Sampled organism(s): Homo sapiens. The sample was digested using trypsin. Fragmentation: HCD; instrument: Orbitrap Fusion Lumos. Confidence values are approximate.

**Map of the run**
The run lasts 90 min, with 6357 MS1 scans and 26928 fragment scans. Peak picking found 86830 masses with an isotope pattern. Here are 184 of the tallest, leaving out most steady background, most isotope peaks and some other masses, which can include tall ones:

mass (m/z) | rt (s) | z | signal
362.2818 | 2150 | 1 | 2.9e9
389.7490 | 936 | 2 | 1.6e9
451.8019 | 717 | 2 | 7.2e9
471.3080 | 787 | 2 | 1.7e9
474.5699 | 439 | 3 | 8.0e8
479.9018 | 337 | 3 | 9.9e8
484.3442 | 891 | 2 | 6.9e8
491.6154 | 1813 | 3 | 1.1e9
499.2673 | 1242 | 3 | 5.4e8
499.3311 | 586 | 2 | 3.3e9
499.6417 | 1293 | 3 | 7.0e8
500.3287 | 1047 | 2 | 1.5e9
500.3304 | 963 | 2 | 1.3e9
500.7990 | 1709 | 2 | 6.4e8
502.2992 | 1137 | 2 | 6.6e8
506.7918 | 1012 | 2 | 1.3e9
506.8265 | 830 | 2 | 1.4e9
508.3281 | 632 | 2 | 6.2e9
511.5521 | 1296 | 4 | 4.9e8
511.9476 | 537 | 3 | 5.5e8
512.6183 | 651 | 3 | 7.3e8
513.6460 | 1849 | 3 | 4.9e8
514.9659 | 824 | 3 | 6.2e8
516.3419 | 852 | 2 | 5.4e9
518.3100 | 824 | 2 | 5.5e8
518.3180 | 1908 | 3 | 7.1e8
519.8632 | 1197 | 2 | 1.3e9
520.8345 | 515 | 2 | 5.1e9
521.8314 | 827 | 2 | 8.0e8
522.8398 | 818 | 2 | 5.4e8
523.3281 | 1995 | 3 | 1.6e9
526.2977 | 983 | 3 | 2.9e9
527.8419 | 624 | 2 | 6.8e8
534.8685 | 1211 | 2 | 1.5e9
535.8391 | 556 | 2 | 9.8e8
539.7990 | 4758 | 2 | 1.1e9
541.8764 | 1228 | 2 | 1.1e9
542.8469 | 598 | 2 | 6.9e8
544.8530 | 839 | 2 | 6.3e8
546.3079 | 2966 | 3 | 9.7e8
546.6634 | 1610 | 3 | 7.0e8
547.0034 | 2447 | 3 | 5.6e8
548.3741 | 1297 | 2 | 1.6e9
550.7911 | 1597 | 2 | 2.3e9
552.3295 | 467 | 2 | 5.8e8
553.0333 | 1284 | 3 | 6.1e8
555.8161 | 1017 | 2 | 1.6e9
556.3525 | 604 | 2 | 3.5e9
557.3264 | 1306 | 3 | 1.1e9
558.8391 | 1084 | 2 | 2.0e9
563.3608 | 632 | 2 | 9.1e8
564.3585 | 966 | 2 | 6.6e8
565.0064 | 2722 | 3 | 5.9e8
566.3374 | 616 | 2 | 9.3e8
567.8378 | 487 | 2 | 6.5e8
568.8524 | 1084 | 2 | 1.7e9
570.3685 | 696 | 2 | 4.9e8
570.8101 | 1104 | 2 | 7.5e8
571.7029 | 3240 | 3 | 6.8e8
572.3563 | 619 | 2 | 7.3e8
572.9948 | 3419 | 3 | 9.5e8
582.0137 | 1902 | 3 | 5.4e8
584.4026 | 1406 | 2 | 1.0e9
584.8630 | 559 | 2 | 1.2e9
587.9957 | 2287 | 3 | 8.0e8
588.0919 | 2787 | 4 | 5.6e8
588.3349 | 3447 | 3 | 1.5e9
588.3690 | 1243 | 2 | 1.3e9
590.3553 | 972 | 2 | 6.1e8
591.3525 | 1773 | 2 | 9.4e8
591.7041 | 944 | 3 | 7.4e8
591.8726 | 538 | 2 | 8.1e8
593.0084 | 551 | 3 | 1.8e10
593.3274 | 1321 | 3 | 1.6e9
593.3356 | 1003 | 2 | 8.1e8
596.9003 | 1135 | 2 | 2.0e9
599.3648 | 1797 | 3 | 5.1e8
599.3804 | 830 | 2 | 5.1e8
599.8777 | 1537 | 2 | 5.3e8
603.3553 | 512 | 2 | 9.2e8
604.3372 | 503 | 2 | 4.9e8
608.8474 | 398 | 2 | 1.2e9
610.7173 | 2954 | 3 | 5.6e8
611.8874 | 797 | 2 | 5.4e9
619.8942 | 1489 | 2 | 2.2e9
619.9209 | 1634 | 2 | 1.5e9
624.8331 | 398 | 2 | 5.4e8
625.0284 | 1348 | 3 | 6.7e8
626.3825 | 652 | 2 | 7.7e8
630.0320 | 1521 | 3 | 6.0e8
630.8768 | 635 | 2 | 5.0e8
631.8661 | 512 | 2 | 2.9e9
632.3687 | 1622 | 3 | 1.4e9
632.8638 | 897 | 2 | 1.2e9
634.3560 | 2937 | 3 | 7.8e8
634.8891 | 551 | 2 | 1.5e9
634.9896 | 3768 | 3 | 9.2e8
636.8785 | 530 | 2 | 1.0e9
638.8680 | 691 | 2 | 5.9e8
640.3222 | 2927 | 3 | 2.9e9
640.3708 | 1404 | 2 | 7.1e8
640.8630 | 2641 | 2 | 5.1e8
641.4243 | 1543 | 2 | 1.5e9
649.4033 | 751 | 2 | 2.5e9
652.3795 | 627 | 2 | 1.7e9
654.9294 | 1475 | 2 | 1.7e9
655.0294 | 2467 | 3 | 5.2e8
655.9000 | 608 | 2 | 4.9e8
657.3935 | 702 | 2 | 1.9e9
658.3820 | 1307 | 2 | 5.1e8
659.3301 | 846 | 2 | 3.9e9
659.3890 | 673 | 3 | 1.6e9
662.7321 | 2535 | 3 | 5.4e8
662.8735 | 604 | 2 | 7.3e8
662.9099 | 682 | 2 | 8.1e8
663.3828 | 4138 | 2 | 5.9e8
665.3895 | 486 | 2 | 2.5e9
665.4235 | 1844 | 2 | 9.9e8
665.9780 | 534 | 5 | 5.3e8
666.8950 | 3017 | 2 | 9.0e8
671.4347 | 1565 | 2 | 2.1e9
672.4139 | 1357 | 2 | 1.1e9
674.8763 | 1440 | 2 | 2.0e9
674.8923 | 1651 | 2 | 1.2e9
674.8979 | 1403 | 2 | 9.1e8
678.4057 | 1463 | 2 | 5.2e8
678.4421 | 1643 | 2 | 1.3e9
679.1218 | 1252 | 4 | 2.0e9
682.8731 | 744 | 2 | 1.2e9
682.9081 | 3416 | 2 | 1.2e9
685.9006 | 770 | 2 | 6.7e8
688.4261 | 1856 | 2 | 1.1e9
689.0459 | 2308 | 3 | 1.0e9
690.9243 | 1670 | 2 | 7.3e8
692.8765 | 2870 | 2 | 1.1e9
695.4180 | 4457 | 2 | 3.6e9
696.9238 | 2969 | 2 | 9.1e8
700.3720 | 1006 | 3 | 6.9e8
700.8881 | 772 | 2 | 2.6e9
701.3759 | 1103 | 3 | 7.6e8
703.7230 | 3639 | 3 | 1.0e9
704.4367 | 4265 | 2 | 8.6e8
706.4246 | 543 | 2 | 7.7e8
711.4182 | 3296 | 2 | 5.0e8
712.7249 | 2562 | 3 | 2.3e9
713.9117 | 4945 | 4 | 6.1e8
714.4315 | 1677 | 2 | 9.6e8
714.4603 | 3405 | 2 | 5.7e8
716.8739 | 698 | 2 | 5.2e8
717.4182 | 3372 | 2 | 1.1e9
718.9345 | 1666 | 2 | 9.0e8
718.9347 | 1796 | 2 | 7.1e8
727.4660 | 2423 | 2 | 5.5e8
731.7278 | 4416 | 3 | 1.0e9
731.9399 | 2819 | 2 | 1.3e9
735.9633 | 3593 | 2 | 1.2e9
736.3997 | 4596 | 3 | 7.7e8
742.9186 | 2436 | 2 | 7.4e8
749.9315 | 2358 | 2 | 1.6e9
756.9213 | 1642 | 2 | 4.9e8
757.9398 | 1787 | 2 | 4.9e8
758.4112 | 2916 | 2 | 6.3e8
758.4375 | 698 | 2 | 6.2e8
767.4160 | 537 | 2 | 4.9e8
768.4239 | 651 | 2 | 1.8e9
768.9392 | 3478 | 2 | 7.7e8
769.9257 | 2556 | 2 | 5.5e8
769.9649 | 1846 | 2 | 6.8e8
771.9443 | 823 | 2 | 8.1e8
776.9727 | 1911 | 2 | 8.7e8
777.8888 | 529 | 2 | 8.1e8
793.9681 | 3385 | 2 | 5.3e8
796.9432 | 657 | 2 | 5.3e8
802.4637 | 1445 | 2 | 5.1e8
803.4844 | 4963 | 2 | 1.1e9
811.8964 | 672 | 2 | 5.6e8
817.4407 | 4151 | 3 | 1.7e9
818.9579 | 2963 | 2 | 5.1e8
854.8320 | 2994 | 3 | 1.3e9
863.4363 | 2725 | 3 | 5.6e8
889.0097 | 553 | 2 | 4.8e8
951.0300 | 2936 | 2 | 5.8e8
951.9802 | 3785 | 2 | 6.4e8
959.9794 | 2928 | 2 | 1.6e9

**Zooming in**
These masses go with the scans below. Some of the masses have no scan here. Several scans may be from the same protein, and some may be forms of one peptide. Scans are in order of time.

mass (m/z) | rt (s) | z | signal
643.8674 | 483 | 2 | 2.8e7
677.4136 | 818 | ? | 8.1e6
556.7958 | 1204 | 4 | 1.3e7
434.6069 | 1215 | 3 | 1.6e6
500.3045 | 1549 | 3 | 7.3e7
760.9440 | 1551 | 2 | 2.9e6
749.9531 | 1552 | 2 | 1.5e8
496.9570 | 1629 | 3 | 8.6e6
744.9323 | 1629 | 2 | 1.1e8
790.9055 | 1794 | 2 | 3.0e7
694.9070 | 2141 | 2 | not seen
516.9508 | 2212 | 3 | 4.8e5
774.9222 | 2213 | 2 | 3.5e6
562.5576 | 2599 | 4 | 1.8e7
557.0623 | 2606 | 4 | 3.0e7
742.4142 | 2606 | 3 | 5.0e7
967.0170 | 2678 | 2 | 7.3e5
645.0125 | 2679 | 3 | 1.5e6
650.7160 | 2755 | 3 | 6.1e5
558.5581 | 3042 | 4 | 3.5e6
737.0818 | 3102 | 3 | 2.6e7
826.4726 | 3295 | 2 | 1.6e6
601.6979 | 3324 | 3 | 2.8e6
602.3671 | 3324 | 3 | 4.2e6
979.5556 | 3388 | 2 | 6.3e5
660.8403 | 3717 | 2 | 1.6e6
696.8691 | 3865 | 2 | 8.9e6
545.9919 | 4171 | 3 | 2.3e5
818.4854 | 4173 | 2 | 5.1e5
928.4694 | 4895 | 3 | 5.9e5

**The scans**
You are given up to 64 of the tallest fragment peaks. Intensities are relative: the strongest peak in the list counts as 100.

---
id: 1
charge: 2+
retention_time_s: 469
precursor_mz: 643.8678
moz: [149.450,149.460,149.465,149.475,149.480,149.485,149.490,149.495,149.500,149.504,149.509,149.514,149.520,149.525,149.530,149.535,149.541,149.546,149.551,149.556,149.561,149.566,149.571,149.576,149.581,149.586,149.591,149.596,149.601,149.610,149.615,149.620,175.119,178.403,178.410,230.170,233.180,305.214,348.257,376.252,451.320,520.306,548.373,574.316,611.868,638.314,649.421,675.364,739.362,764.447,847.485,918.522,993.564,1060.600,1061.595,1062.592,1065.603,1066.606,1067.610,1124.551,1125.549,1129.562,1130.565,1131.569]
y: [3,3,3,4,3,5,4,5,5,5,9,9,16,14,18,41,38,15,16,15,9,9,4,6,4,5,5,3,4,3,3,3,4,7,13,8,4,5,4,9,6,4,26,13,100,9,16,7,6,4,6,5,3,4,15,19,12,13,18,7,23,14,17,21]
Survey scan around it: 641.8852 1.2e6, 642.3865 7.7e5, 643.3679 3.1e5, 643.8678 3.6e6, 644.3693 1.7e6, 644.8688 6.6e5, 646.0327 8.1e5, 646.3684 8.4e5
Annotated peaks: -
Suggested sequence: unknown

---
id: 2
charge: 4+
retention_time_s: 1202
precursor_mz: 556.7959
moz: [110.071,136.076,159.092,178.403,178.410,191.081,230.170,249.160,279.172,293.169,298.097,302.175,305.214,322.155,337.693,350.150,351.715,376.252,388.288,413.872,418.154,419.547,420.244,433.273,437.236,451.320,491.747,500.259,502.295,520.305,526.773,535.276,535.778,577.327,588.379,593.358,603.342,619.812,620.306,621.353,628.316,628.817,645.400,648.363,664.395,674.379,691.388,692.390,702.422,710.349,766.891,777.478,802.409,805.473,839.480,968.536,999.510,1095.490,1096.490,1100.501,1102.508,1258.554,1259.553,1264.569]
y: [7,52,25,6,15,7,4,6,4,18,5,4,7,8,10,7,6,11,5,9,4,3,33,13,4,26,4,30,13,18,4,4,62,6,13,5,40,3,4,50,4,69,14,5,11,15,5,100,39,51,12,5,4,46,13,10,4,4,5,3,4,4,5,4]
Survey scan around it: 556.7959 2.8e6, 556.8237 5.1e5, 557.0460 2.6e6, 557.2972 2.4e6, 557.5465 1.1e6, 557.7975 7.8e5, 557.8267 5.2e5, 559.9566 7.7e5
Annotated peaks: 451.32 (y1 +K(tmtpro)) | 588.38 (y2 +H) | 645.40 (y3 +G) | 702.42 (y4 +G) | 351.72 (y4++) | 839.48 (y5 +H) | 420.24 (y5++) | 999.51 (y6 +C(cam)) | 500.26 (y6++) | 535.78 (y7++ +A) | 628.82 (y8++ +W) | 419.55 (y8+++) | 710.35 (y9++ +Y) | 766.89 (y10++ +L) | 802.41 (y11++ +A) | 535.28 (y11+++) | 376.25 (b1 +(tmtpro)-A) | 433.27 (b2 +G) | 520.31 (b3 +S) | 621.35 (b4 +T) | 692.39 (b5 +A) | 805.47 (b6 +L) | 968.54 (b7 +Y) | 491.75 (y6-NH3++) | 620.31 (y8-NH3++) | 502.30 (b3-H2O) | 603.34 (b4-H2O) | 674.38 (b5-H2O) | 593.36 (a4) | 664.40 (a5) | 777.48 (a6) | 298.10 (C(cam)H internal) | 322.16 (YW-CO internal) | 350.15 (YW internal) | 418.15 (WAC(cam) internal) | 110.07 (imm. H) | 136.08 (imm. Y) | 159.09 (imm. W) | 305.21 (cleaved tag)
Suggested sequence: (tmtpro)-AGSTALYWAC(cam)HGGHK(tmtpro) 0.99

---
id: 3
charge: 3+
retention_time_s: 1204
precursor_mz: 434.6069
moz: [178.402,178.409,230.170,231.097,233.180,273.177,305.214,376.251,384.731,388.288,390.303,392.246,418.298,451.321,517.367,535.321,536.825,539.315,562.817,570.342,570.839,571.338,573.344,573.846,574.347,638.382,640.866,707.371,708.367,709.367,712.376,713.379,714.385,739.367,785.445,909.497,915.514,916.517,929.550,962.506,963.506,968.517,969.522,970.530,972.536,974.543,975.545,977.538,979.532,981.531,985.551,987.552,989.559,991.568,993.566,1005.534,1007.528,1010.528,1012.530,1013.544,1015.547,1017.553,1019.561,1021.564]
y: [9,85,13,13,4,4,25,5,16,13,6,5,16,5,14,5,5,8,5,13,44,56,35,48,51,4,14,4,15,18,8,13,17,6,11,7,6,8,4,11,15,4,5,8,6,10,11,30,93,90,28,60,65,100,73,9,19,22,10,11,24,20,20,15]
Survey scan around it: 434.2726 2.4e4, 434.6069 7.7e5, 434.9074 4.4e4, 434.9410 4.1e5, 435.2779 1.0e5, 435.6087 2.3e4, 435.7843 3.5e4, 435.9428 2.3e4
Annotated peaks: -
Suggested sequence: no confident match

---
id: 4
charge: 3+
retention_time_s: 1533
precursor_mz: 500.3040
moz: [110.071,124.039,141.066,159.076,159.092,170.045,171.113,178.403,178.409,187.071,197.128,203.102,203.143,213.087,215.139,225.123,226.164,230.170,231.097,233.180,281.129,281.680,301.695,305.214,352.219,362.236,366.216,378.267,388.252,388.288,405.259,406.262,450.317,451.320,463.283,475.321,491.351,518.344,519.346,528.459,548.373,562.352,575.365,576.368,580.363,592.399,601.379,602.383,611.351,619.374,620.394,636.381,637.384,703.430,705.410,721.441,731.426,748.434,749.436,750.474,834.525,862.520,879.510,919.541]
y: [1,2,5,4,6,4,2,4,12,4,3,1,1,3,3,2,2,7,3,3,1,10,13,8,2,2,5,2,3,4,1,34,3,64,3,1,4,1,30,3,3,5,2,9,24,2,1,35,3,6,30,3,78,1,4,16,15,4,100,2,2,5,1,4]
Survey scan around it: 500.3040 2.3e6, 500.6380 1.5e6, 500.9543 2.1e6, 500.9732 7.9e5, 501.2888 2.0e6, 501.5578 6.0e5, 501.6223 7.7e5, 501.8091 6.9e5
Annotated peaks: 451.32 (y1 +K(tmtpro)) | 226.16 (y1++) | 580.36 (y2 +E) | 637.38 (y3 +G) | 750.47 (y4 +L) | 879.51 (y5 +E) | 406.26 (b1 +(tmtpro)-T) | 519.35 (b2 +I) | 620.39 (b3 +T) | 749.44 (b4 +E) | 862.52 (b5 +L) | 919.54 (b6 +G) | 562.35 (y2-H2O) | 281.68 (y2-H2O++) | 619.37 (y3-H2O) | 602.38 (b3-H2O) | 731.43 (b4-H2O) | 378.27 (a1) | 491.35 (a2) | 592.40 (a3) | 721.44 (a4) | 834.53 (a5) | 159.08 (GE-CO internal) | 171.11 (LG internal) | 187.07 (GE internal) | 197.13 (IT-H2O internal) | 203.10 (TE-CO internal) | 213.09 (TE-H2O internal) | 215.14 (IT internal) | 231.10 (TE internal) | 305.21 (cleaved tag)
Suggested sequence: (tmtpro)-TITELGEK(tmtpro) 0.99

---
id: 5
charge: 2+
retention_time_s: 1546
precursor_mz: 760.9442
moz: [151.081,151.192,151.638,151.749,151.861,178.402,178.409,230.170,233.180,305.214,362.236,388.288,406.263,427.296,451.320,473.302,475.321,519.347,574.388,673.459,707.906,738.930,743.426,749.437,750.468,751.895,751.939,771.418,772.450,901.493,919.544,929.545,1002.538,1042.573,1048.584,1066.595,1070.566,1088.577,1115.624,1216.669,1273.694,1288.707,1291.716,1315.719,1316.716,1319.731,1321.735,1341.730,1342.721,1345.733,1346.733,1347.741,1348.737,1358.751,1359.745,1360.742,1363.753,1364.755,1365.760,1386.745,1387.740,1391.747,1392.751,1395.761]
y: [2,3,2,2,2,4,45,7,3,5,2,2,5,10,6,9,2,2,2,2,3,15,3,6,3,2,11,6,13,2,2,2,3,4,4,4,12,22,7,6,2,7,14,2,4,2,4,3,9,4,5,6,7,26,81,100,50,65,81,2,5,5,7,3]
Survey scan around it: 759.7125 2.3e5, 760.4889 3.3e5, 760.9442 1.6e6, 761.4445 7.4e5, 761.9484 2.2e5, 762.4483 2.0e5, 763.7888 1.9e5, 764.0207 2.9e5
Annotated peaks: 451.32 (y1 +K(tmtpro)) | 772.45 (y4 +LGE(na)) | 901.49 (y5 +E) | 1002.54 (y6 +T) | 1115.62 (y7 +I) | 406.26 (b1 +(tmtpro)-T) | 519.35 (b2 +I) | 749.44 (b4 +TE) | 919.54 (b6 +LG) | 1070.57 (b7 +E(na)) | 1042.57 (a7) | 751.94 (prec-H2O++) | 305.21 (cleaved tag)
Suggested sequence: (tmtpro)-TITELGEK(tmtpro) + a sodium ion in place of a proton (+21.982 Da) (site open) 0.40

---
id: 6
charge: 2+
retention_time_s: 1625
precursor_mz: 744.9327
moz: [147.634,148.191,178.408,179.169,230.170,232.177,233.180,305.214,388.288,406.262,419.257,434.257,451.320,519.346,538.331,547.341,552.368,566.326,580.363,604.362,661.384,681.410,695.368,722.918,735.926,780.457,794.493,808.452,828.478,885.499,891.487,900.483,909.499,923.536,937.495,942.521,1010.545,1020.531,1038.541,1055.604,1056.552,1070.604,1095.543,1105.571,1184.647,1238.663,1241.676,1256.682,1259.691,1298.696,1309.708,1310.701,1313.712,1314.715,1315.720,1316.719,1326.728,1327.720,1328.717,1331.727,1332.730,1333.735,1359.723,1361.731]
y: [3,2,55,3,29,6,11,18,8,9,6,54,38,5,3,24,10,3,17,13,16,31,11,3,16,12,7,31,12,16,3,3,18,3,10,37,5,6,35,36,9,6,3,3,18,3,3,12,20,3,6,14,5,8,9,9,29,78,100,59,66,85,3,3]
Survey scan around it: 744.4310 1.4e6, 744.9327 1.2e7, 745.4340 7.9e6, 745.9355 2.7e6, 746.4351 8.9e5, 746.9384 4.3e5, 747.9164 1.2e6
Annotated peaks: 451.32 (y1 +K(tmtpro)) | 580.36 (y2 +E) | 681.41 (y3 +T) | 828.48 (y4 +F) | 885.50 (y5 +G) | 942.52 (y6 +G) | 1055.60 (y7 +L) | 434.26 (b1 +(tmtpro)-E) | 547.34 (b2 +L) | 604.36 (b3 +G) | 661.38 (b4 +G) | 808.45 (b5 +F) | 909.50 (b6 +T) | 1038.54 (b7 +E) | 891.49 (b6-H2O) | 1020.53 (b7-H2O) | 406.26 (a1) | 519.35 (a2) | 780.46 (a5) | 1010.55 (a7) | 735.93 (prec-H2O++) | 305.21 (cleaved tag)
Suggested sequence: (tmtpro)-ELGGFTEK(tmtpro) 0.99

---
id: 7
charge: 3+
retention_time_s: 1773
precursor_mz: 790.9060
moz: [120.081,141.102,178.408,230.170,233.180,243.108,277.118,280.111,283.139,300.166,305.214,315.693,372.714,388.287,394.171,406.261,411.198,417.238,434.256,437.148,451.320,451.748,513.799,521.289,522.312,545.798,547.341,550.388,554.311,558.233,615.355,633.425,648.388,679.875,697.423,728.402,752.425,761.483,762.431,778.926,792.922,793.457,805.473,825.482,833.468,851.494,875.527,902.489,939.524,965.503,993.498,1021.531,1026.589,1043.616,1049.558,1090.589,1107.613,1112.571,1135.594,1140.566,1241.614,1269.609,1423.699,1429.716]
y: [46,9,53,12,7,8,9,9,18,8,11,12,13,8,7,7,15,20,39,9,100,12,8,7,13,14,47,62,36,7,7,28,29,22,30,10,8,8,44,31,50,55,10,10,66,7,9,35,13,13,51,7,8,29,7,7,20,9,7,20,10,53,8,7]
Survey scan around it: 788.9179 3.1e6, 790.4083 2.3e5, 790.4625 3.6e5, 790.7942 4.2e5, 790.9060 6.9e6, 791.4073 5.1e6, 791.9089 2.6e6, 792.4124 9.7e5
Annotated peaks: -
Suggested sequence: unassigned

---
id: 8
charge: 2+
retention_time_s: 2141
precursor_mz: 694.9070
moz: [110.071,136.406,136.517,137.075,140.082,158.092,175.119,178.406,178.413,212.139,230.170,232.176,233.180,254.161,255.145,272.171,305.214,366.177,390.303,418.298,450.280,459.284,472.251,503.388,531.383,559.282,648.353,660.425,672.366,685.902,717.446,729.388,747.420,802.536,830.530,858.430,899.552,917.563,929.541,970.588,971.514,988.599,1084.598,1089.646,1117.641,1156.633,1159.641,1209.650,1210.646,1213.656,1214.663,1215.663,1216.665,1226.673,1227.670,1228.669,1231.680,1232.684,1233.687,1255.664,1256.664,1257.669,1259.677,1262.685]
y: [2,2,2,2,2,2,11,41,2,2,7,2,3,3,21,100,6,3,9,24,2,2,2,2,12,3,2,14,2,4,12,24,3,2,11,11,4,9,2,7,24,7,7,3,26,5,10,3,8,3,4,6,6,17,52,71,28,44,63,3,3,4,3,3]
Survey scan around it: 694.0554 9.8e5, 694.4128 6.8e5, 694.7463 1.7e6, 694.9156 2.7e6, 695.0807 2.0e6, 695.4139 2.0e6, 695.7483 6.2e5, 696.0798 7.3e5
Annotated peaks: 175.12 (y1 +R) | 272.17 (y2 +P) | 472.25 (y4 +AE) | 559.28 (y5 +S) | 672.37 (y6 +L) | 729.39 (y7 +G) | 858.43 (y8 +E) | 971.51 (y9 +I) | 418.30 (b1 +(tmtpro)-L) | 531.38 (b2 +I) | 660.43 (b3 +E) | 717.45 (b4 +G) | 830.53 (b5 +L) | 917.56 (b6 +S) | 988.60 (b7 +A) | 1117.64 (b8 +E) | 158.09 (y1-NH3) | 254.16 (y2-H2O) | 255.15 (y2-NH3) | 899.55 (b6-H2O) | 970.59 (b7-H2O) | 390.30 (a1) | 503.39 (a2) | 802.54 (a5) | 1089.65 (a8) | 685.90 (prec-H2O++) | 305.21 (cleaved tag)
Suggested sequence: (tmtpro)-LIEGLSAEPR 0.99

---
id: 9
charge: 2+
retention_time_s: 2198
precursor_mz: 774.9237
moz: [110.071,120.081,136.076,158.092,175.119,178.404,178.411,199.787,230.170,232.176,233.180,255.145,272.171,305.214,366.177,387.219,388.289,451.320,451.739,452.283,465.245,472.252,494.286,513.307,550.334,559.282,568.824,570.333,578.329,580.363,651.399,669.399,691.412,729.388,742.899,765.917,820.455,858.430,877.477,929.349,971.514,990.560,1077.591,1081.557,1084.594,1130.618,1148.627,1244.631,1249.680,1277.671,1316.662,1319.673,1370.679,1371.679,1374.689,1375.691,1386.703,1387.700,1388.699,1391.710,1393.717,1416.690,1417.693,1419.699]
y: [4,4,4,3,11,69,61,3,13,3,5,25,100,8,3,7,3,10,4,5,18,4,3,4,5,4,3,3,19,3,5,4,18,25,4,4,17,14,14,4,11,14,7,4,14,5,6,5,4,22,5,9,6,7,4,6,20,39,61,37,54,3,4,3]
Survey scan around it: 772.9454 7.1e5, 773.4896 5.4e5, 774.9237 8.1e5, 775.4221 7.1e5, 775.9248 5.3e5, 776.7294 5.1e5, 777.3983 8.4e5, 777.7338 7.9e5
Against scan 8, this peptide measures about 160.03 Da heavier. Shared peaks include scan 8's y1, y2, y4, y5, y7, y8 and y9. Shifted by that mass: that scan's b1 to 578.33 (b2 here), b2 to 691.41 (b3 here), b3 to 820.46 (b4 here), b4 to 877.48 (b5 here), b5 to 990.56 (b6 here).
Annotated peaks: 175.12 (y1 +R) | 272.17 (y2 +P) | 472.25 (y4 +AE) | 559.28 (y5 +S) | 729.39 (y7 +GL) | 858.43 (y8 +E) | 971.51 (y9 +I) | 1084.59 (y10 +L) | 465.25 (b1 +(tmtpro)-C(cam)) | 578.33 (b2 +L) | 691.41 (b3 +I) | 820.46 (b4 +E) | 877.48 (b5 +G) | 990.56 (b6 +L) | 1077.59 (b7 +S) | 1148.63 (b8 +A) | 1277.67 (b9 +E) | 158.09 (y1-NH3) | 255.15 (y2-NH3) | 1130.62 (b8-H2O) | 550.33 (a2) | 1249.68 (a9) | 765.92 (prec-H2O++) | 305.21 (cleaved tag)
Suggested sequence: (tmtpro)-C(cam)LIEGLSAEPR 0.99

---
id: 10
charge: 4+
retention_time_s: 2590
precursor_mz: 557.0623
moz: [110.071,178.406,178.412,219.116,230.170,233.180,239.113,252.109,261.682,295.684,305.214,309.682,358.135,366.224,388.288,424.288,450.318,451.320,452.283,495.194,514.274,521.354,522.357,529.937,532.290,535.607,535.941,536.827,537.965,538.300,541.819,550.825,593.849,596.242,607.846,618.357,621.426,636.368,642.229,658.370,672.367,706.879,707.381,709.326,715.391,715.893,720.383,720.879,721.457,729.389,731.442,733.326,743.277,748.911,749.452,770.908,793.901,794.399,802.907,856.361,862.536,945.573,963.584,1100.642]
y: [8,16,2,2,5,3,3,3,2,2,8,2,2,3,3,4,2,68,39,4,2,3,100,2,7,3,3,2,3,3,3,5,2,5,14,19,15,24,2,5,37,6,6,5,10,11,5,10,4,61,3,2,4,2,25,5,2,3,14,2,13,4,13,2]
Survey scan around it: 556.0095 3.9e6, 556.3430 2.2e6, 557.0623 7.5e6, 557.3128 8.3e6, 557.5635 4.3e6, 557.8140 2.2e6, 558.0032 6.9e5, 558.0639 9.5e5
Annotated peaks: 451.32 (y1 +K(tmtpro)) | 522.36 (y2 +A) | 261.68 (y2++) | 621.43 (y3 +V) | 452.28 (b1 +(tmtpro)-F) | 636.37 (b3 +PS) | 749.45 (b4 +L) | 862.54 (b5 +L) | 963.58 (b6 +T) | 1100.64 (b7 +H) | 550.83 (b7++) | 607.85 (b8++ +N) | 672.37 (b9++ +E) | 729.39 (b10++ +N) | 802.91 (b11++ +M(ox)) | 618.36 (b3-H2O) | 731.44 (b4-H2O) | 945.57 (b6-H2O) | 541.82 (b7-H2O++) | 720.38 (b10-H2O++) | 720.88 (b10-NH3++) | 793.90 (b11-H2O++) | 794.40 (b11-NH3++) | 424.29 (a1) | 721.46 (a4) | 239.11 (TH internal) | 252.11 (HN internal) | 358.14 (NEN internal) | 495.19 (HNEN internal) | 110.07 (imm. H) | 305.21 (cleaved tag)
Suggested sequence: (tmtpro)-FPSLLTHNENM(ox)VAK(tmtpro) 0.99

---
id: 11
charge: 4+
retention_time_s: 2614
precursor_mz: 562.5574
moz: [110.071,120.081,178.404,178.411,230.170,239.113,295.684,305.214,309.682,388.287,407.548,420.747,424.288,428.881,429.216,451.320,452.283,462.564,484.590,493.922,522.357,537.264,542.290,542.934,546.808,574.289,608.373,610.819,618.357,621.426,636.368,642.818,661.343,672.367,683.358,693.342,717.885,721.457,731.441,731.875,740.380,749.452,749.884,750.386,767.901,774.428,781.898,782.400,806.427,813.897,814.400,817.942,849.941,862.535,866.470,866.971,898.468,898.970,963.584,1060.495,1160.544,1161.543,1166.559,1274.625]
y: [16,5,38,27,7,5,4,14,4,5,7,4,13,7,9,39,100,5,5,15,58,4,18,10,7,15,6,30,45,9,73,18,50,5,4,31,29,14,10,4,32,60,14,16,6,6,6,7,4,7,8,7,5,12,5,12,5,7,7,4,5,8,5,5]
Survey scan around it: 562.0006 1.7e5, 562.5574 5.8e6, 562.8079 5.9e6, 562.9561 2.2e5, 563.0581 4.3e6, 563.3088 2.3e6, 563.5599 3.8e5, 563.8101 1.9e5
Against scan 10, this peptide measures about 21.98 Da heavier. The peaks in common include that scan's b1, b3, b4, b5, b6, y1, y2 and y3. Shifted by that mass, divided by the ion's charge: that scan's b9++ to 683.36, b10++ to 740.38, b11++ to 813.90.
Annotated peaks: 451.32 (y1 +K(tmtpro)) | 522.36 (y2 +A) | 621.43 (y3 +V) | 574.29 (y7++) | 642.82 (y8++ +H) | 428.88 (y8+++) | 693.34 (y9++ +T) | 462.56 (y9+++) | 749.88 (y10++ +L) | 806.43 (y11++ +L) | 849.94 (y12++ +S) | 898.47 (y13++ +P) | 452.28 (b1 +(tmtpro)-F) | 636.37 (b3 +PS) | 749.45 (b4 +L) | 862.54 (b5 +L) | 963.58 (b6 +T) | 683.36 (b9++ +HNE(na)) | 740.38 (b10++ +N) | 813.90 (b11++ +M(ox)) | 542.29 (y7-CH4SO++) | 610.82 (y8-CH4SO++) | 661.34 (y9-CH4SO++) | 717.89 (y10-CH4SO++) | 774.43 (y11-CH4SO++) | 817.94 (y12-CH4SO++) | 866.47 (y13-CH4SO++) | 618.36 (b3-H2O) | 731.44 (b4-H2O) | 424.29 (a1) | 608.37 (a3) | 721.46 (a4) | 239.11 (TH internal) | 110.07 (imm. H) | 120.08 (imm. F) | 305.21 (cleaved tag) | 429.22 (y8+++ isotope) | 750.39 (y10++ isotope) | 814.40 (b11++ isotope) | 898.97 (y13++ isotope)
Suggested sequence: (tmtpro)-FPSLLTHNENM(ox)VAK(tmtpro) plus a sodium ion in place of a proton (+21.982 Da), site not determined 0.90

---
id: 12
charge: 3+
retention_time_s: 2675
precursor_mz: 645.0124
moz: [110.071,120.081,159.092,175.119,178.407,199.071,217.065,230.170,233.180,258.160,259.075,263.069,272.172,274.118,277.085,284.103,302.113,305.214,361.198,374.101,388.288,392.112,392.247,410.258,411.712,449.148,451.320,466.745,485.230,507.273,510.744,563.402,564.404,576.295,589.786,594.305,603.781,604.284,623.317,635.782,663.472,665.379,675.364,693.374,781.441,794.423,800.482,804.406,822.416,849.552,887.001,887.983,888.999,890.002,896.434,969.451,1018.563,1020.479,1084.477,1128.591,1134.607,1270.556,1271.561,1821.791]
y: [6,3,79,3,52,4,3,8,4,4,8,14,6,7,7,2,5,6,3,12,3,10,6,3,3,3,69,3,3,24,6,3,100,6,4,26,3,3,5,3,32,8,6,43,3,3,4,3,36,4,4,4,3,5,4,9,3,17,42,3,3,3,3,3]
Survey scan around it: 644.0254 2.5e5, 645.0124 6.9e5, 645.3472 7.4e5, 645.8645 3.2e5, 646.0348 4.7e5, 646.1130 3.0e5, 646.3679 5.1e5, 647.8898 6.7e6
Annotated peaks: 451.32 (y1 +K(tmtpro)) | 564.40 (y2 +L) | 663.47 (y3 +V) | 849.55 (y4 +W) | 392.25 (b1 +(tmtpro)-S) | 507.27 (b2 +N(deam)) | 594.31 (b3 +S) | 693.37 (b4 +V) | 822.42 (b5 +E) | 969.45 (b6 +M(ox)) | 1084.48 (b7 +D) | 1270.56 (b8 +W) | 576.30 (b3-H2O) | 675.36 (b4-H2O) | 804.41 (b5-H2O) | 1020.48 (b7-CH4SO) | 665.38 (a4) | 794.42 (a5) | 259.08 (EM(ox)-H2O internal) | 263.07 (M(ox)D internal) | 274.12 (DW-CO internal) | 277.09 (EM(ox) internal) | 302.11 (DW internal) | 374.10 (EM(ox)D-H2O internal) | 392.11 (EM(ox)D internal) | 449.15 (M(ox)DW internal) | 159.09 (imm. W) | 305.21 (cleaved tag) | 1271.56 (b8 isotope)
Suggested sequence: (tmtpro)-SN(deam)SVEM(ox)DWVLK(tmtpro) 0.99

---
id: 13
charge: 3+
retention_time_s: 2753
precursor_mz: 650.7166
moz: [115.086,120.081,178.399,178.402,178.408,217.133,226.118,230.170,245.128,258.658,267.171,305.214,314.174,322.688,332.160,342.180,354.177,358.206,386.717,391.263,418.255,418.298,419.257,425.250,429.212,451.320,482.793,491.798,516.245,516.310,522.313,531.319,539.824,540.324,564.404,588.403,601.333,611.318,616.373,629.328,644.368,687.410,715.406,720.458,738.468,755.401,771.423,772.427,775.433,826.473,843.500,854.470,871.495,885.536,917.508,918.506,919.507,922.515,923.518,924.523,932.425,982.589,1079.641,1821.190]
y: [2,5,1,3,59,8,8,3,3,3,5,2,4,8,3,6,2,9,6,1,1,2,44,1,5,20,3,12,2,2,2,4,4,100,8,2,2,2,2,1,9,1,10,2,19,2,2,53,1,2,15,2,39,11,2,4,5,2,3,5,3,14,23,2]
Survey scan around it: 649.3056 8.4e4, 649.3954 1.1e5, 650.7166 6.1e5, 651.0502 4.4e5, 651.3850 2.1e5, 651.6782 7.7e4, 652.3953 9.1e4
Annotated peaks: 451.32 (y1 +K(tmtpro)) | 564.40 (y2 +L) | 738.47 (y4 +SS) | 885.54 (y5 +F) | 982.59 (y6 +P) | 491.80 (y6++) | 1079.64 (y7 +P) | 540.32 (y7++) | 419.26 (b1 +(tmtpro)-N) | 516.31 (b2 +P) | 644.37 (b3 +Q) | 715.41 (b4 +A) | 772.43 (b5 +G) | 871.50 (b6 +V) | 720.46 (y4-H2O) | 482.79 (y6-H2O++) | 531.32 (y7-H2O++) | 755.40 (b5-NH3) | 854.47 (b6-NH3) | 391.26 (a1) | 616.37 (a3) | 687.41 (a4) | 843.50 (a6) | 217.13 (PF-CO internal) | 226.12 (PQ internal) | 245.13 (PF internal) | 332.16 (PFS internal) | 342.18 (PPF internal) | 354.18 (PQAG internal) | 429.21 (PPFS internal) | 516.25 (PPFSS internal) | 629.33 (PPFSSL internal) | 120.08 (imm. F) | 305.21 (cleaved tag)
Suggested sequence: (tmtpro)-NPQAGVPPFSSLK(tmtpro) 0.99

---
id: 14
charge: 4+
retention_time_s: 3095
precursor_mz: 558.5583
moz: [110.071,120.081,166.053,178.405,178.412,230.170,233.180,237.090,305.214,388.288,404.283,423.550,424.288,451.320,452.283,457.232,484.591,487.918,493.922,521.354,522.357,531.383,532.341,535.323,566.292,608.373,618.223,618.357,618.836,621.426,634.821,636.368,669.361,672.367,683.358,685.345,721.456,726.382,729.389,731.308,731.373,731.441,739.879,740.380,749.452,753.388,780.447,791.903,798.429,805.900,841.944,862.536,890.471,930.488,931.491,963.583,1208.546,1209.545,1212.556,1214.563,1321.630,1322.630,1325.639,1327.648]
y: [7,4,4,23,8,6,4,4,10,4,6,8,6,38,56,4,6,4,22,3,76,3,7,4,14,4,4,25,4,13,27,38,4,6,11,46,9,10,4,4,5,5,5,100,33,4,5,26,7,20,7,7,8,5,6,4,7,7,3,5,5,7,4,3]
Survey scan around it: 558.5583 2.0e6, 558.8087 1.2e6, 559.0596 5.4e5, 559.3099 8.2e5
Relative to scan 11, the neutral mass is about 16.00 Da lighter. Shared peaks include scan 11's b4, b5, b6, b9++, b10++, y1, y2 and y3. Moved by the same mass, divided by the ion's charge: scan 11's b11++ to 805.90, y7++ to 566.29, y8++ to 634.82, y8+++ to 423.55, y9++ to 685.35.
Annotated peaks: 451.32 (y1 +K(tmtpro)) | 522.36 (y2 +A) | 621.43 (y3 +V) | 566.29 (y7++) | 634.82 (y8++ +H) | 423.55 (y8+++) | 685.35 (y9++ +T) | 457.23 (y9+++) | 798.43 (y11++ +LL) | 841.94 (y12++ +S) | 890.47 (y13++ +P) | 452.28 (b1 +(tmtpro)-F) | 636.37 (b3 +PS) | 749.45 (b4 +L) | 862.54 (b5 +L) | 963.58 (b6 +T) | 683.36 (b9++ +HNE(na)) | 740.38 (b10++ +N) | 805.90 (b11++ +M) | 618.36 (b3-H2O) | 731.44 (b4-H2O) | 731.37 (b10-H2O++) | 424.29 (a1) | 608.37 (a3) | 721.46 (a4) | 110.07 (imm. H) | 120.08 (imm. F) | 305.21 (cleaved tag)
Suggested sequence: (tmtpro)-FPSLLTHNENMVAK(tmtpro) plus a sodium ion in place of a proton (+21.982 Da), site not determined 0.90

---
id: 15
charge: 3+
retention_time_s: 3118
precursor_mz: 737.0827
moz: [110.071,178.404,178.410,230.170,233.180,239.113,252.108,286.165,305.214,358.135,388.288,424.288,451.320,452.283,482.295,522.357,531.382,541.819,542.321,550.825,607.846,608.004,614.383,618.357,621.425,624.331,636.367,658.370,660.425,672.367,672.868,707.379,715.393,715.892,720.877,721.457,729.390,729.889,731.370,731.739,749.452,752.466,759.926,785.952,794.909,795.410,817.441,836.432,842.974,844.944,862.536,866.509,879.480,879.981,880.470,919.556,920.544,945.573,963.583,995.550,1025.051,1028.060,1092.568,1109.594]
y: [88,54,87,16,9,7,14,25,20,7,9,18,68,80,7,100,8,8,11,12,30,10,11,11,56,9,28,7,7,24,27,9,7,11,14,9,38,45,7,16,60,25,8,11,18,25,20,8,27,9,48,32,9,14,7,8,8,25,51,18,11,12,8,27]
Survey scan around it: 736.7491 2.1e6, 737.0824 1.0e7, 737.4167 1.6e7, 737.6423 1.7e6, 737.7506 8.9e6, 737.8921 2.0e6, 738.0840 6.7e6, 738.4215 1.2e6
Against scan 10, the neutral mass is about 15.99 Da lighter. Recurring here: scan 10's b6, b7++, b8++, b9++, b10++, y1, y2 and y3. Shifted by that mass, divided by the ion's charge: scan 10's b11++ to 794.91.
Annotated peaks: 451.32 (y1 +K(tmtpro)) | 522.36 (y2 +A) | 621.43 (y3 +V) | 752.47 (y4 +M) | 866.51 (y5 +N) | 995.55 (y6 +E) | 1109.59 (y7 +N) | 879.48 (y13++) | 452.28 (b1 +(tmtpro)-F) | 636.37 (b3 +PS) | 749.45 (b4 +L) | 862.54 (b5 +L) | 963.58 (b6 +T) | 550.83 (b7++ +H) | 607.85 (b8++ +N) | 672.37 (b9++ +E) | 729.39 (b10++ +N) | 794.91 (b11++ +M) | 1092.57 (y7-NH3) | 618.36 (b3-H2O) | 945.57 (b6-H2O) | 541.82 (b7-H2O++) | 720.88 (b10-NH3++) | 424.29 (a1) | 721.46 (a4) | 239.11 (TH internal) | 252.11 (HN internal) | 358.14 (NEN internal) | 110.07 (imm. H) | 305.21 (cleaved tag) | 672.87 (b9++ isotope) | 729.89 (b10++ isotope) | 795.41 (b11++ isotope) | 879.98 (y13++ isotope)
Suggested sequence: (tmtpro)-FPSLLTHNENMVAK(tmtpro) 0.99

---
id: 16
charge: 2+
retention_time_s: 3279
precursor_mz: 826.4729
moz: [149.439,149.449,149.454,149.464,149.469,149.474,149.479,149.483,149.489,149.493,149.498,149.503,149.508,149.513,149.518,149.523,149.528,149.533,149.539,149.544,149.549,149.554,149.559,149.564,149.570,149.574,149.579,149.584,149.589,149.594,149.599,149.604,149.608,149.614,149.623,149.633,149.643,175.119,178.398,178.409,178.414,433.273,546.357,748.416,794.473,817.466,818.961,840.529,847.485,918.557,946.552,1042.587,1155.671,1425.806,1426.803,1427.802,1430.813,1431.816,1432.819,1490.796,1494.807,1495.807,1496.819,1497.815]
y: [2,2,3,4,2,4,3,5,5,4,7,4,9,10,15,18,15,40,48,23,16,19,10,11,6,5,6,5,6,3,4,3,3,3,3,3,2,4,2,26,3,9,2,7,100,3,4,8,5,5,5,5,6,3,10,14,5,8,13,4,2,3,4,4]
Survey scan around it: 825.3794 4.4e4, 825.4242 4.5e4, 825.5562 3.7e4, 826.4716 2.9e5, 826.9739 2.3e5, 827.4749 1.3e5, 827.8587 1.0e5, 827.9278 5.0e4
Annotated peaks: 175.12 (y1 +R) | 433.27 (b1 +(tmtpro)-Q) | 546.36 (b2 +I) | 748.42 (b4 +SD) | 847.49 (b5 +V) | 946.55 (b6 +V) | 840.53 (y8-CH4SO) | 1042.59 (y10-CH4SO) | 1155.67 (y11-CH4SO) | 918.56 (a6) | 794.47 (prec-CH4SO++) | 817.47 (prec-H2O++)
Suggested sequence: (tmtpro)-QISDVVM(ox)ASLLR 0.70

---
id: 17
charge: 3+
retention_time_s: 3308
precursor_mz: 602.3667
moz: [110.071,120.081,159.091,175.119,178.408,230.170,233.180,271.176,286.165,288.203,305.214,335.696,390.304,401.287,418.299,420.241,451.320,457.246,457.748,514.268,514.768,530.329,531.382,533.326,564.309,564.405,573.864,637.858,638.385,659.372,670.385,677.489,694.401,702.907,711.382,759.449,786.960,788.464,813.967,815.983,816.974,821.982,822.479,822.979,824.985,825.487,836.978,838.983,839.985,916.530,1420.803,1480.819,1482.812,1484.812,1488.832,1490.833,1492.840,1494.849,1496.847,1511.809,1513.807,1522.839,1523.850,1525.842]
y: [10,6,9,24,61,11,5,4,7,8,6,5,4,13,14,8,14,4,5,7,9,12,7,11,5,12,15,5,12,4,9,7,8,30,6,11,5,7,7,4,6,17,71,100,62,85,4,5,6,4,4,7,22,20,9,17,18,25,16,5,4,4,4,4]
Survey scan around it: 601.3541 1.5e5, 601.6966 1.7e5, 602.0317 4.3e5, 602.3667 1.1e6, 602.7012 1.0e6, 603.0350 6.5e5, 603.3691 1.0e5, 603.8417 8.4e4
Annotated peaks: 451.32 (y1 +K(tmtpro)) | 564.41 (y2 +L) | 677.49 (y3 +L) | 420.24 (b1 +(tmtpro)-D) | 533.33 (b2 +L) | 670.39 (b3 +H) | 335.70 (b3++) | 457.25 (b5++ +WG) | 514.27 (b6++ +N) | 110.07 (imm. H) | 159.09 (imm. W) | 305.21 (cleaved tag) | 457.75 (b5++ isotope) | 514.77 (b6++ isotope)
Suggested sequence: (tmtpro)-DLHWGNVLLK(tmtpro) with an M+2 precursor 0.90

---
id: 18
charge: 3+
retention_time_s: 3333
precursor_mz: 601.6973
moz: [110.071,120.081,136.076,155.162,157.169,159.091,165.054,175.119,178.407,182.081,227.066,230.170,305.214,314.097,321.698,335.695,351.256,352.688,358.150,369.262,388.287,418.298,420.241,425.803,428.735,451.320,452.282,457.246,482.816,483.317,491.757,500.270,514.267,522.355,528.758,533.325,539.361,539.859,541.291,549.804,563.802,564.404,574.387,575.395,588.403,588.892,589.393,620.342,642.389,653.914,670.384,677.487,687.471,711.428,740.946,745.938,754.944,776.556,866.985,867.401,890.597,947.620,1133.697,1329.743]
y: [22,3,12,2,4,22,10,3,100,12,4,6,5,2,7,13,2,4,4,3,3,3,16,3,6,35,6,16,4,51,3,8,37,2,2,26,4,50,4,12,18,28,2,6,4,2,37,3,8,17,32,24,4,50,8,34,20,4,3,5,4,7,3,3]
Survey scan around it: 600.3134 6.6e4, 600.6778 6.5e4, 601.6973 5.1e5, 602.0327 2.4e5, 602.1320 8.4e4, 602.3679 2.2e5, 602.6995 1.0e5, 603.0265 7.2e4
Annotated peaks: 451.32 (y1 +K(tmtpro)) | 564.40 (y2 +L) | 677.49 (y3 +L) | 776.56 (y4 +V) | 890.60 (y5 +N) | 947.62 (y6 +G) | 1133.70 (y7 +W) | 420.24 (b1 +(tmtpro)-D) | 533.33 (b2 +L) | 670.38 (b3 +H) | 335.70 (b3++) | 428.74 (b4++ +W) | 457.25 (b5++ +G) | 514.27 (b6++ +N) | 563.80 (b7++ +V) | 620.34 (b8++ +L) | 642.39 (a3) | 358.15 (WGN internal) | 110.07 (imm. H) | 159.09 (imm. W) | 305.21 (cleaved tag)
Suggested sequence: (tmtpro)-DLHWGNVLLK(tmtpro) 0.99

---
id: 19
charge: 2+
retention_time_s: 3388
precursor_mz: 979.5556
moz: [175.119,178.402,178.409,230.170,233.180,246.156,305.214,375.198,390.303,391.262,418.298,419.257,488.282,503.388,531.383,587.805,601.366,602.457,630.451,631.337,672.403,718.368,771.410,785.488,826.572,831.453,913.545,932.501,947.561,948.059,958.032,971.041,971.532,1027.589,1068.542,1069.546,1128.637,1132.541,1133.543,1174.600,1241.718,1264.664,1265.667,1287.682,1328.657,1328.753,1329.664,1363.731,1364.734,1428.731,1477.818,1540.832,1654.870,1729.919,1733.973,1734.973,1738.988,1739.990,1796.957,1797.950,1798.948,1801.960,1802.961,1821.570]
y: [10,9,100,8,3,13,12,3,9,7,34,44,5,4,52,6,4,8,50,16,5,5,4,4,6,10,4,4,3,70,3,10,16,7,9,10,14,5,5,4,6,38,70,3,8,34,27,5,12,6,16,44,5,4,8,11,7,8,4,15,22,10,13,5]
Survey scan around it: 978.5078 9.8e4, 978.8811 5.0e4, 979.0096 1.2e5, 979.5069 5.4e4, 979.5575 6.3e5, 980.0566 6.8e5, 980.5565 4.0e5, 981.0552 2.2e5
Annotated peaks: 175.12 (y1 +R) | 1132.54 (y11) | 1328.66 (y13 +PV) | 418.30 (b1 +(tmtpro)-L) | 531.38 (b2 +L) | 630.45 (b3 +V) | 826.57 (b5 +PV) | 771.41 (y8-CH4SO) | 1068.54 (y11-CH4SO) | 1264.66 (y13-CH4SO) | 1363.73 (y14-CH4SO) | 390.30 (a1) | 503.39 (a2) | 602.46 (a3) | 947.56 (prec-CH4SO++) | 971.04 (prec-NH3++) | 305.21 (cleaved tag) | 1069.55 (y11-CH4SO isotope) | 1133.54 (y11 isotope)
Suggested sequence: (tmtpro)-LLVPVPAEAM(ox)GQLGSR 0.45

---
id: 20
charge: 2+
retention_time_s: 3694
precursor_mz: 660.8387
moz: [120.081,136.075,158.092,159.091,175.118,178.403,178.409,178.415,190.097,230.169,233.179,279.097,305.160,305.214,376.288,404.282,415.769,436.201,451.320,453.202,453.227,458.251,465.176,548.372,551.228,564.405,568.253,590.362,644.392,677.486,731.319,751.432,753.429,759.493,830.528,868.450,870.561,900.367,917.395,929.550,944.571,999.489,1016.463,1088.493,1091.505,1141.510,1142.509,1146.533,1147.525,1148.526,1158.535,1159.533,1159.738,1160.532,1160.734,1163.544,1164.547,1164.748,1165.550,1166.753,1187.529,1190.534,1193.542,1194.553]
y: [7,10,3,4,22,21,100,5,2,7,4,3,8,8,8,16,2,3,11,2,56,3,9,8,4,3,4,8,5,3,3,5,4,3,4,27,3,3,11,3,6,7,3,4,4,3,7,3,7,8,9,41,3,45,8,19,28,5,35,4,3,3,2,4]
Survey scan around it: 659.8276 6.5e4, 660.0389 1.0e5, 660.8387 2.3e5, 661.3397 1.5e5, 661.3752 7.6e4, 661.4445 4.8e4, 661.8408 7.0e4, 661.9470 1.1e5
Annotated peaks: 175.12 (y1 +R) | 453.23 (y3 +MF) | 568.25 (y4 +D) | 731.32 (y5 +Y) | 917.40 (y6 +W) | 404.28 (b1 +(tmtpro)-V) | 590.36 (b2 +W) | 753.43 (b3 +Y) | 868.45 (b4 +D) | 999.49 (b5 +M) | 158.09 (y1-NH3) | 305.16 (y2-NH3) | 436.20 (y3-NH3) | 551.23 (y4-NH3) | 900.37 (y6-NH3) | 376.29 (a1) | 465.18 (WYD internal) | 120.08 (imm. F) | 136.08 (imm. Y) | 159.09 (imm. W) | 305.21 (cleaved tag)
Suggested sequence: (tmtpro)-VWYDMFR 0.99

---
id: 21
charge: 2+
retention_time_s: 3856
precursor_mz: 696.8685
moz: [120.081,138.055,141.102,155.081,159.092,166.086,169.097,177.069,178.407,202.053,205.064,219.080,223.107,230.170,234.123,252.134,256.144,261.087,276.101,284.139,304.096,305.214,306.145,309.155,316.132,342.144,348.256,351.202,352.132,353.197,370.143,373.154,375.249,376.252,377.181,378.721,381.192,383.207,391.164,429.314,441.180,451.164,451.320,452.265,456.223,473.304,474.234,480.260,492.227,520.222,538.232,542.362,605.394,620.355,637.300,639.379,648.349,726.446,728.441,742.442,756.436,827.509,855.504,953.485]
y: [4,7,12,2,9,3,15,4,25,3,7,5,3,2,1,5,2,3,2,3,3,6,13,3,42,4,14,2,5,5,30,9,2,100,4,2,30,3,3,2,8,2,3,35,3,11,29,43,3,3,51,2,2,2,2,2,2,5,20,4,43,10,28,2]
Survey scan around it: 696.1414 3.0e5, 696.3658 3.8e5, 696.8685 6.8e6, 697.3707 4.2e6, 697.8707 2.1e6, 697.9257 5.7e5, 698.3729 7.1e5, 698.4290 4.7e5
Annotated peaks: 166.09 (y1 +F) | 223.11 (y2 +G) | 370.14 (y3 +M(ox)) | 441.18 (y4 +A) | 538.23 (y5 +P) | 637.30 (y6 +V) | 376.25 (b1 +(tmtpro)-A) | 473.30 (b2 +P) | 756.44 (b4 +PW) | 855.50 (b5 +V) | 306.15 (y3-CH4SO) | 352.13 (y3-H2O) | 377.18 (y4-CH4SO) | 474.23 (y5-CH4SO) | 953.49 (y9-CH4SO) | 348.26 (a1) | 542.36 (a3) | 728.44 (a4) | 827.51 (a5) | 141.10 (PA-CO internal) | 169.10 (PA internal) | 177.07 (M(ox)G-CO internal) | 205.06 (M(ox)G internal) | 219.08 (AM(ox) internal) | 256.14 (PW-CO internal) | 276.10 (AM(ox)G internal) | 284.14 (PW internal) | 316.13 (PAM(ox) internal) | 373.15 (PAM(ox)G internal) | 381.19 (PPW internal) | 383.21 (PWV internal) | 480.26 (PPWV internal) | 648.35 (PPWVPA internal) | 120.08 (imm. F) | 159.09 (imm. W) | 305.21 (cleaved tag)
Suggested sequence: (tmtpro)-APPWVPAM(ox)GF 0.99

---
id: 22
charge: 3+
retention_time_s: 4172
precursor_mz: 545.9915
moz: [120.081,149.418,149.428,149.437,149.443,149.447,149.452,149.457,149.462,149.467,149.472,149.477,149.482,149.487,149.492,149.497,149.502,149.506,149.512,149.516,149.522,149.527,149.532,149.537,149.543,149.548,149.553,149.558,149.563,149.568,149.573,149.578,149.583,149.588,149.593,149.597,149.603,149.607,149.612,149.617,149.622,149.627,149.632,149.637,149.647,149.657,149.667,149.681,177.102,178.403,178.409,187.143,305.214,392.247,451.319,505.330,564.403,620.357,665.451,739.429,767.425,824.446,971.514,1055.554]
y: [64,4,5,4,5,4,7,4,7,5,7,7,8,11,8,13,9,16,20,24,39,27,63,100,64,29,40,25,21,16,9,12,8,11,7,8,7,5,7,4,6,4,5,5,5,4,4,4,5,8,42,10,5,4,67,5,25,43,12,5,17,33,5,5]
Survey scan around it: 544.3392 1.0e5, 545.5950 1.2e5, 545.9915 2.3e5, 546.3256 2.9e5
Annotated peaks: 451.32 (y1 +K(tmtpro)) | 564.40 (y2 +I) | 665.45 (y3 +T) | 392.25 (b1 +(tmtpro)-S) | 505.33 (b2 +L) | 620.36 (b3 +D) | 767.43 (b4 +F) | 824.45 (b5 +G) | 971.51 (b6 +F) | 739.43 (a4) | 120.08 (imm. F) | 305.21 (cleaved tag)
Suggested sequence: (tmtpro)-SLDFGFTIK(tmtpro) 0.99

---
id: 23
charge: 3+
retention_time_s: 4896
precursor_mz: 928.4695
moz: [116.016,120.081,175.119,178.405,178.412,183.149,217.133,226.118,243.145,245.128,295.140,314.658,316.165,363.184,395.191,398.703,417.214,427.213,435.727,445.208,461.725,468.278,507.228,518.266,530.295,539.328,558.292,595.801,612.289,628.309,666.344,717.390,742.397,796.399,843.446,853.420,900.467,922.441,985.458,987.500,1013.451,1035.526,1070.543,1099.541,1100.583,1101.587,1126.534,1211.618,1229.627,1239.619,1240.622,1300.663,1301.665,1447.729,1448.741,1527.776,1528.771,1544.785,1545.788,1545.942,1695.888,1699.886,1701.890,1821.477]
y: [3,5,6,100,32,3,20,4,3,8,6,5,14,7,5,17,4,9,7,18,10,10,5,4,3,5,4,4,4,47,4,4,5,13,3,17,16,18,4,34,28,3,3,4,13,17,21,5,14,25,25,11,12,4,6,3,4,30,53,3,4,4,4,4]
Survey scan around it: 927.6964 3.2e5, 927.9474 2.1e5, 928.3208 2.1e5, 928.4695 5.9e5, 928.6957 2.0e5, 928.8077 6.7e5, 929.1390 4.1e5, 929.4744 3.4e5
Annotated peaks: 175.12 (y1 +R) | 742.40 (y6) | 843.45 (y7 +T) | 900.47 (y8 +G) | 987.50 (y9 +S) | 1100.58 (y10 +I) | 1229.63 (y11 +E) | 1300.66 (y12 +A) | 1447.73 (y13 +F) | 1544.79 (y14 +P) | 468.28 (b1 +(tmtpro)-Y) | 628.31 (b2 +C(cam)) | 796.40 (b4 +PA) | 853.42 (b5 +G) | 1013.45 (b6 +C(cam)) | 1126.53 (b7 +L) | 1239.62 (b8 +L) | 612.29 (y5-NH3) | 1211.62 (y11-H2O) | 985.46 (a6) | 217.13 (PF-CO internal) | 226.12 (PAG internal) | 245.13 (PF internal) | 316.17 (PFA internal) | 445.21 (PFAE internal) | 558.29 (PFAEI internal) | 120.08 (imm. F) | 1101.59 (y10 isotope) | 1240.62 (b8 isotope) | 1301.67 (y12 isotope) | 1448.74 (y13 isotope) | 1545.79 (y14 isotope)
Suggested sequence: (tmtpro)-YC(cam)PAGC(cam)LLPFAEISGTIPHGYR 0.99

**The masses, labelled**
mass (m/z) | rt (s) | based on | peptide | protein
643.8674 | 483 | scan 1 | not assigned | -
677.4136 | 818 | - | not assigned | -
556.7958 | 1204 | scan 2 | (tmtpro)-AGSTALYWAC(cam)HGGHK(tmtpro) | OSTF1
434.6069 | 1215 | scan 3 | not assigned | -
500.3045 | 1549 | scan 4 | (tmtpro)-TITELGEK(tmtpro) | DLST
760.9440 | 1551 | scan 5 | (tmtpro)-TITELGEK(tmtpro) and a sodium ion in place of a proton (+21.982 Da), position not fixed by the fragments (only a guess) | DLST, if the peptide is right
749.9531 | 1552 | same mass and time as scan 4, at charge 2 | (tmtpro)-TITELGEK(tmtpro) | DLST
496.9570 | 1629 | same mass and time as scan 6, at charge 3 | (tmtpro)-ELGGFTEK(tmtpro) | TSPO
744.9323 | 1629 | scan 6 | (tmtpro)-ELGGFTEK(tmtpro) | TSPO
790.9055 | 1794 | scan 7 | not assigned | -
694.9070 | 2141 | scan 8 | (tmtpro)-LIEGLSAEPR | KPNB1
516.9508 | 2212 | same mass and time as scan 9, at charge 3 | (tmtpro)-C(cam)LIEGLSAEPR | KPNB1
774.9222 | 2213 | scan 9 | (tmtpro)-C(cam)LIEGLSAEPR | KPNB1
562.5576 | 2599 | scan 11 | (tmtpro)-FPSLLTHNENM(ox)VAK(tmtpro) and a sodium ion in place of a proton (+21.982 Da), position not fixed by the fragments | RPL10A
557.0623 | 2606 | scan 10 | (tmtpro)-FPSLLTHNENM(ox)VAK(tmtpro) | RPL10A
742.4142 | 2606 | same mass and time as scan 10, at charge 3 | (tmtpro)-FPSLLTHNENM(ox)VAK(tmtpro) | RPL10A
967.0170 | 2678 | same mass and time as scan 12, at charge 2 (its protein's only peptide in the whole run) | (tmtpro)-SN(deam)SVEM(ox)DWVLK(tmtpro) | HNRNPH2 (rests on one peptide)
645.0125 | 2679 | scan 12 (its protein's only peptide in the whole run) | (tmtpro)-SN(deam)SVEM(ox)DWVLK(tmtpro) | HNRNPH2 (rests on one peptide)
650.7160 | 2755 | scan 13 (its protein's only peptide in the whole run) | (tmtpro)-NPQAGVPPFSSLK(tmtpro) | BCL9L (rests on one peptide)
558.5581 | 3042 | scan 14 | (tmtpro)-FPSLLTHNENMVAK(tmtpro), carrying a sodium ion in place of a proton (+21.982 Da) at an undetermined site | RPL10A
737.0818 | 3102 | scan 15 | (tmtpro)-FPSLLTHNENMVAK(tmtpro) | RPL10A
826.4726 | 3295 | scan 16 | (tmtpro)-QISDVVM(ox)ASLLR (uncertain) | KPNB1, if the peptide is right
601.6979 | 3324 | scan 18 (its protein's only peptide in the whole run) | (tmtpro)-DLHWGNVLLK(tmtpro) | HASPIN (rests on one peptide)
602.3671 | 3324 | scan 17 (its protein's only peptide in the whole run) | (tmtpro)-DLHWGNVLLK(tmtpro) with an M+2 precursor | HASPIN (rests on one peptide)
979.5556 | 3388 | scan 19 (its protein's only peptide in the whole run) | (tmtpro)-LLVPVPAEAM(ox)GQLGSR (only a guess) | SPG11, if the peptide is right (rests on one peptide)
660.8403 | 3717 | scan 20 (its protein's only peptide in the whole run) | (tmtpro)-VWYDMFR | ZMAT5 (rests on one peptide)
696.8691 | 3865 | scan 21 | (tmtpro)-APPWVPAM(ox)GF | TSPO
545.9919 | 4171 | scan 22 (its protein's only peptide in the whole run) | (tmtpro)-SLDFGFTIK(tmtpro) | LMO7 (rests on one peptide)
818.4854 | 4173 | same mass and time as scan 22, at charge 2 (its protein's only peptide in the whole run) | (tmtpro)-SLDFGFTIK(tmtpro) | LMO7 (rests on one peptide)
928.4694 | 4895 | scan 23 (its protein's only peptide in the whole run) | (tmtpro)-YC(cam)PAGC(cam)LLPFAEISGTIPHGYR | DCBLD2 (rests on one peptide)

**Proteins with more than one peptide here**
- Scans 6 and 21: 2 peptides of Translocator protein (TSPO, P30536). These scans cover residues 2-11 and 70-77 of its 169 residues.
- Scans 8 and 9: 2 peptides of Importin subunit beta-1 (KPNB1, Q14974). These scans cover residues 455-465 of its 876 residues. Scan 16 may belong here too.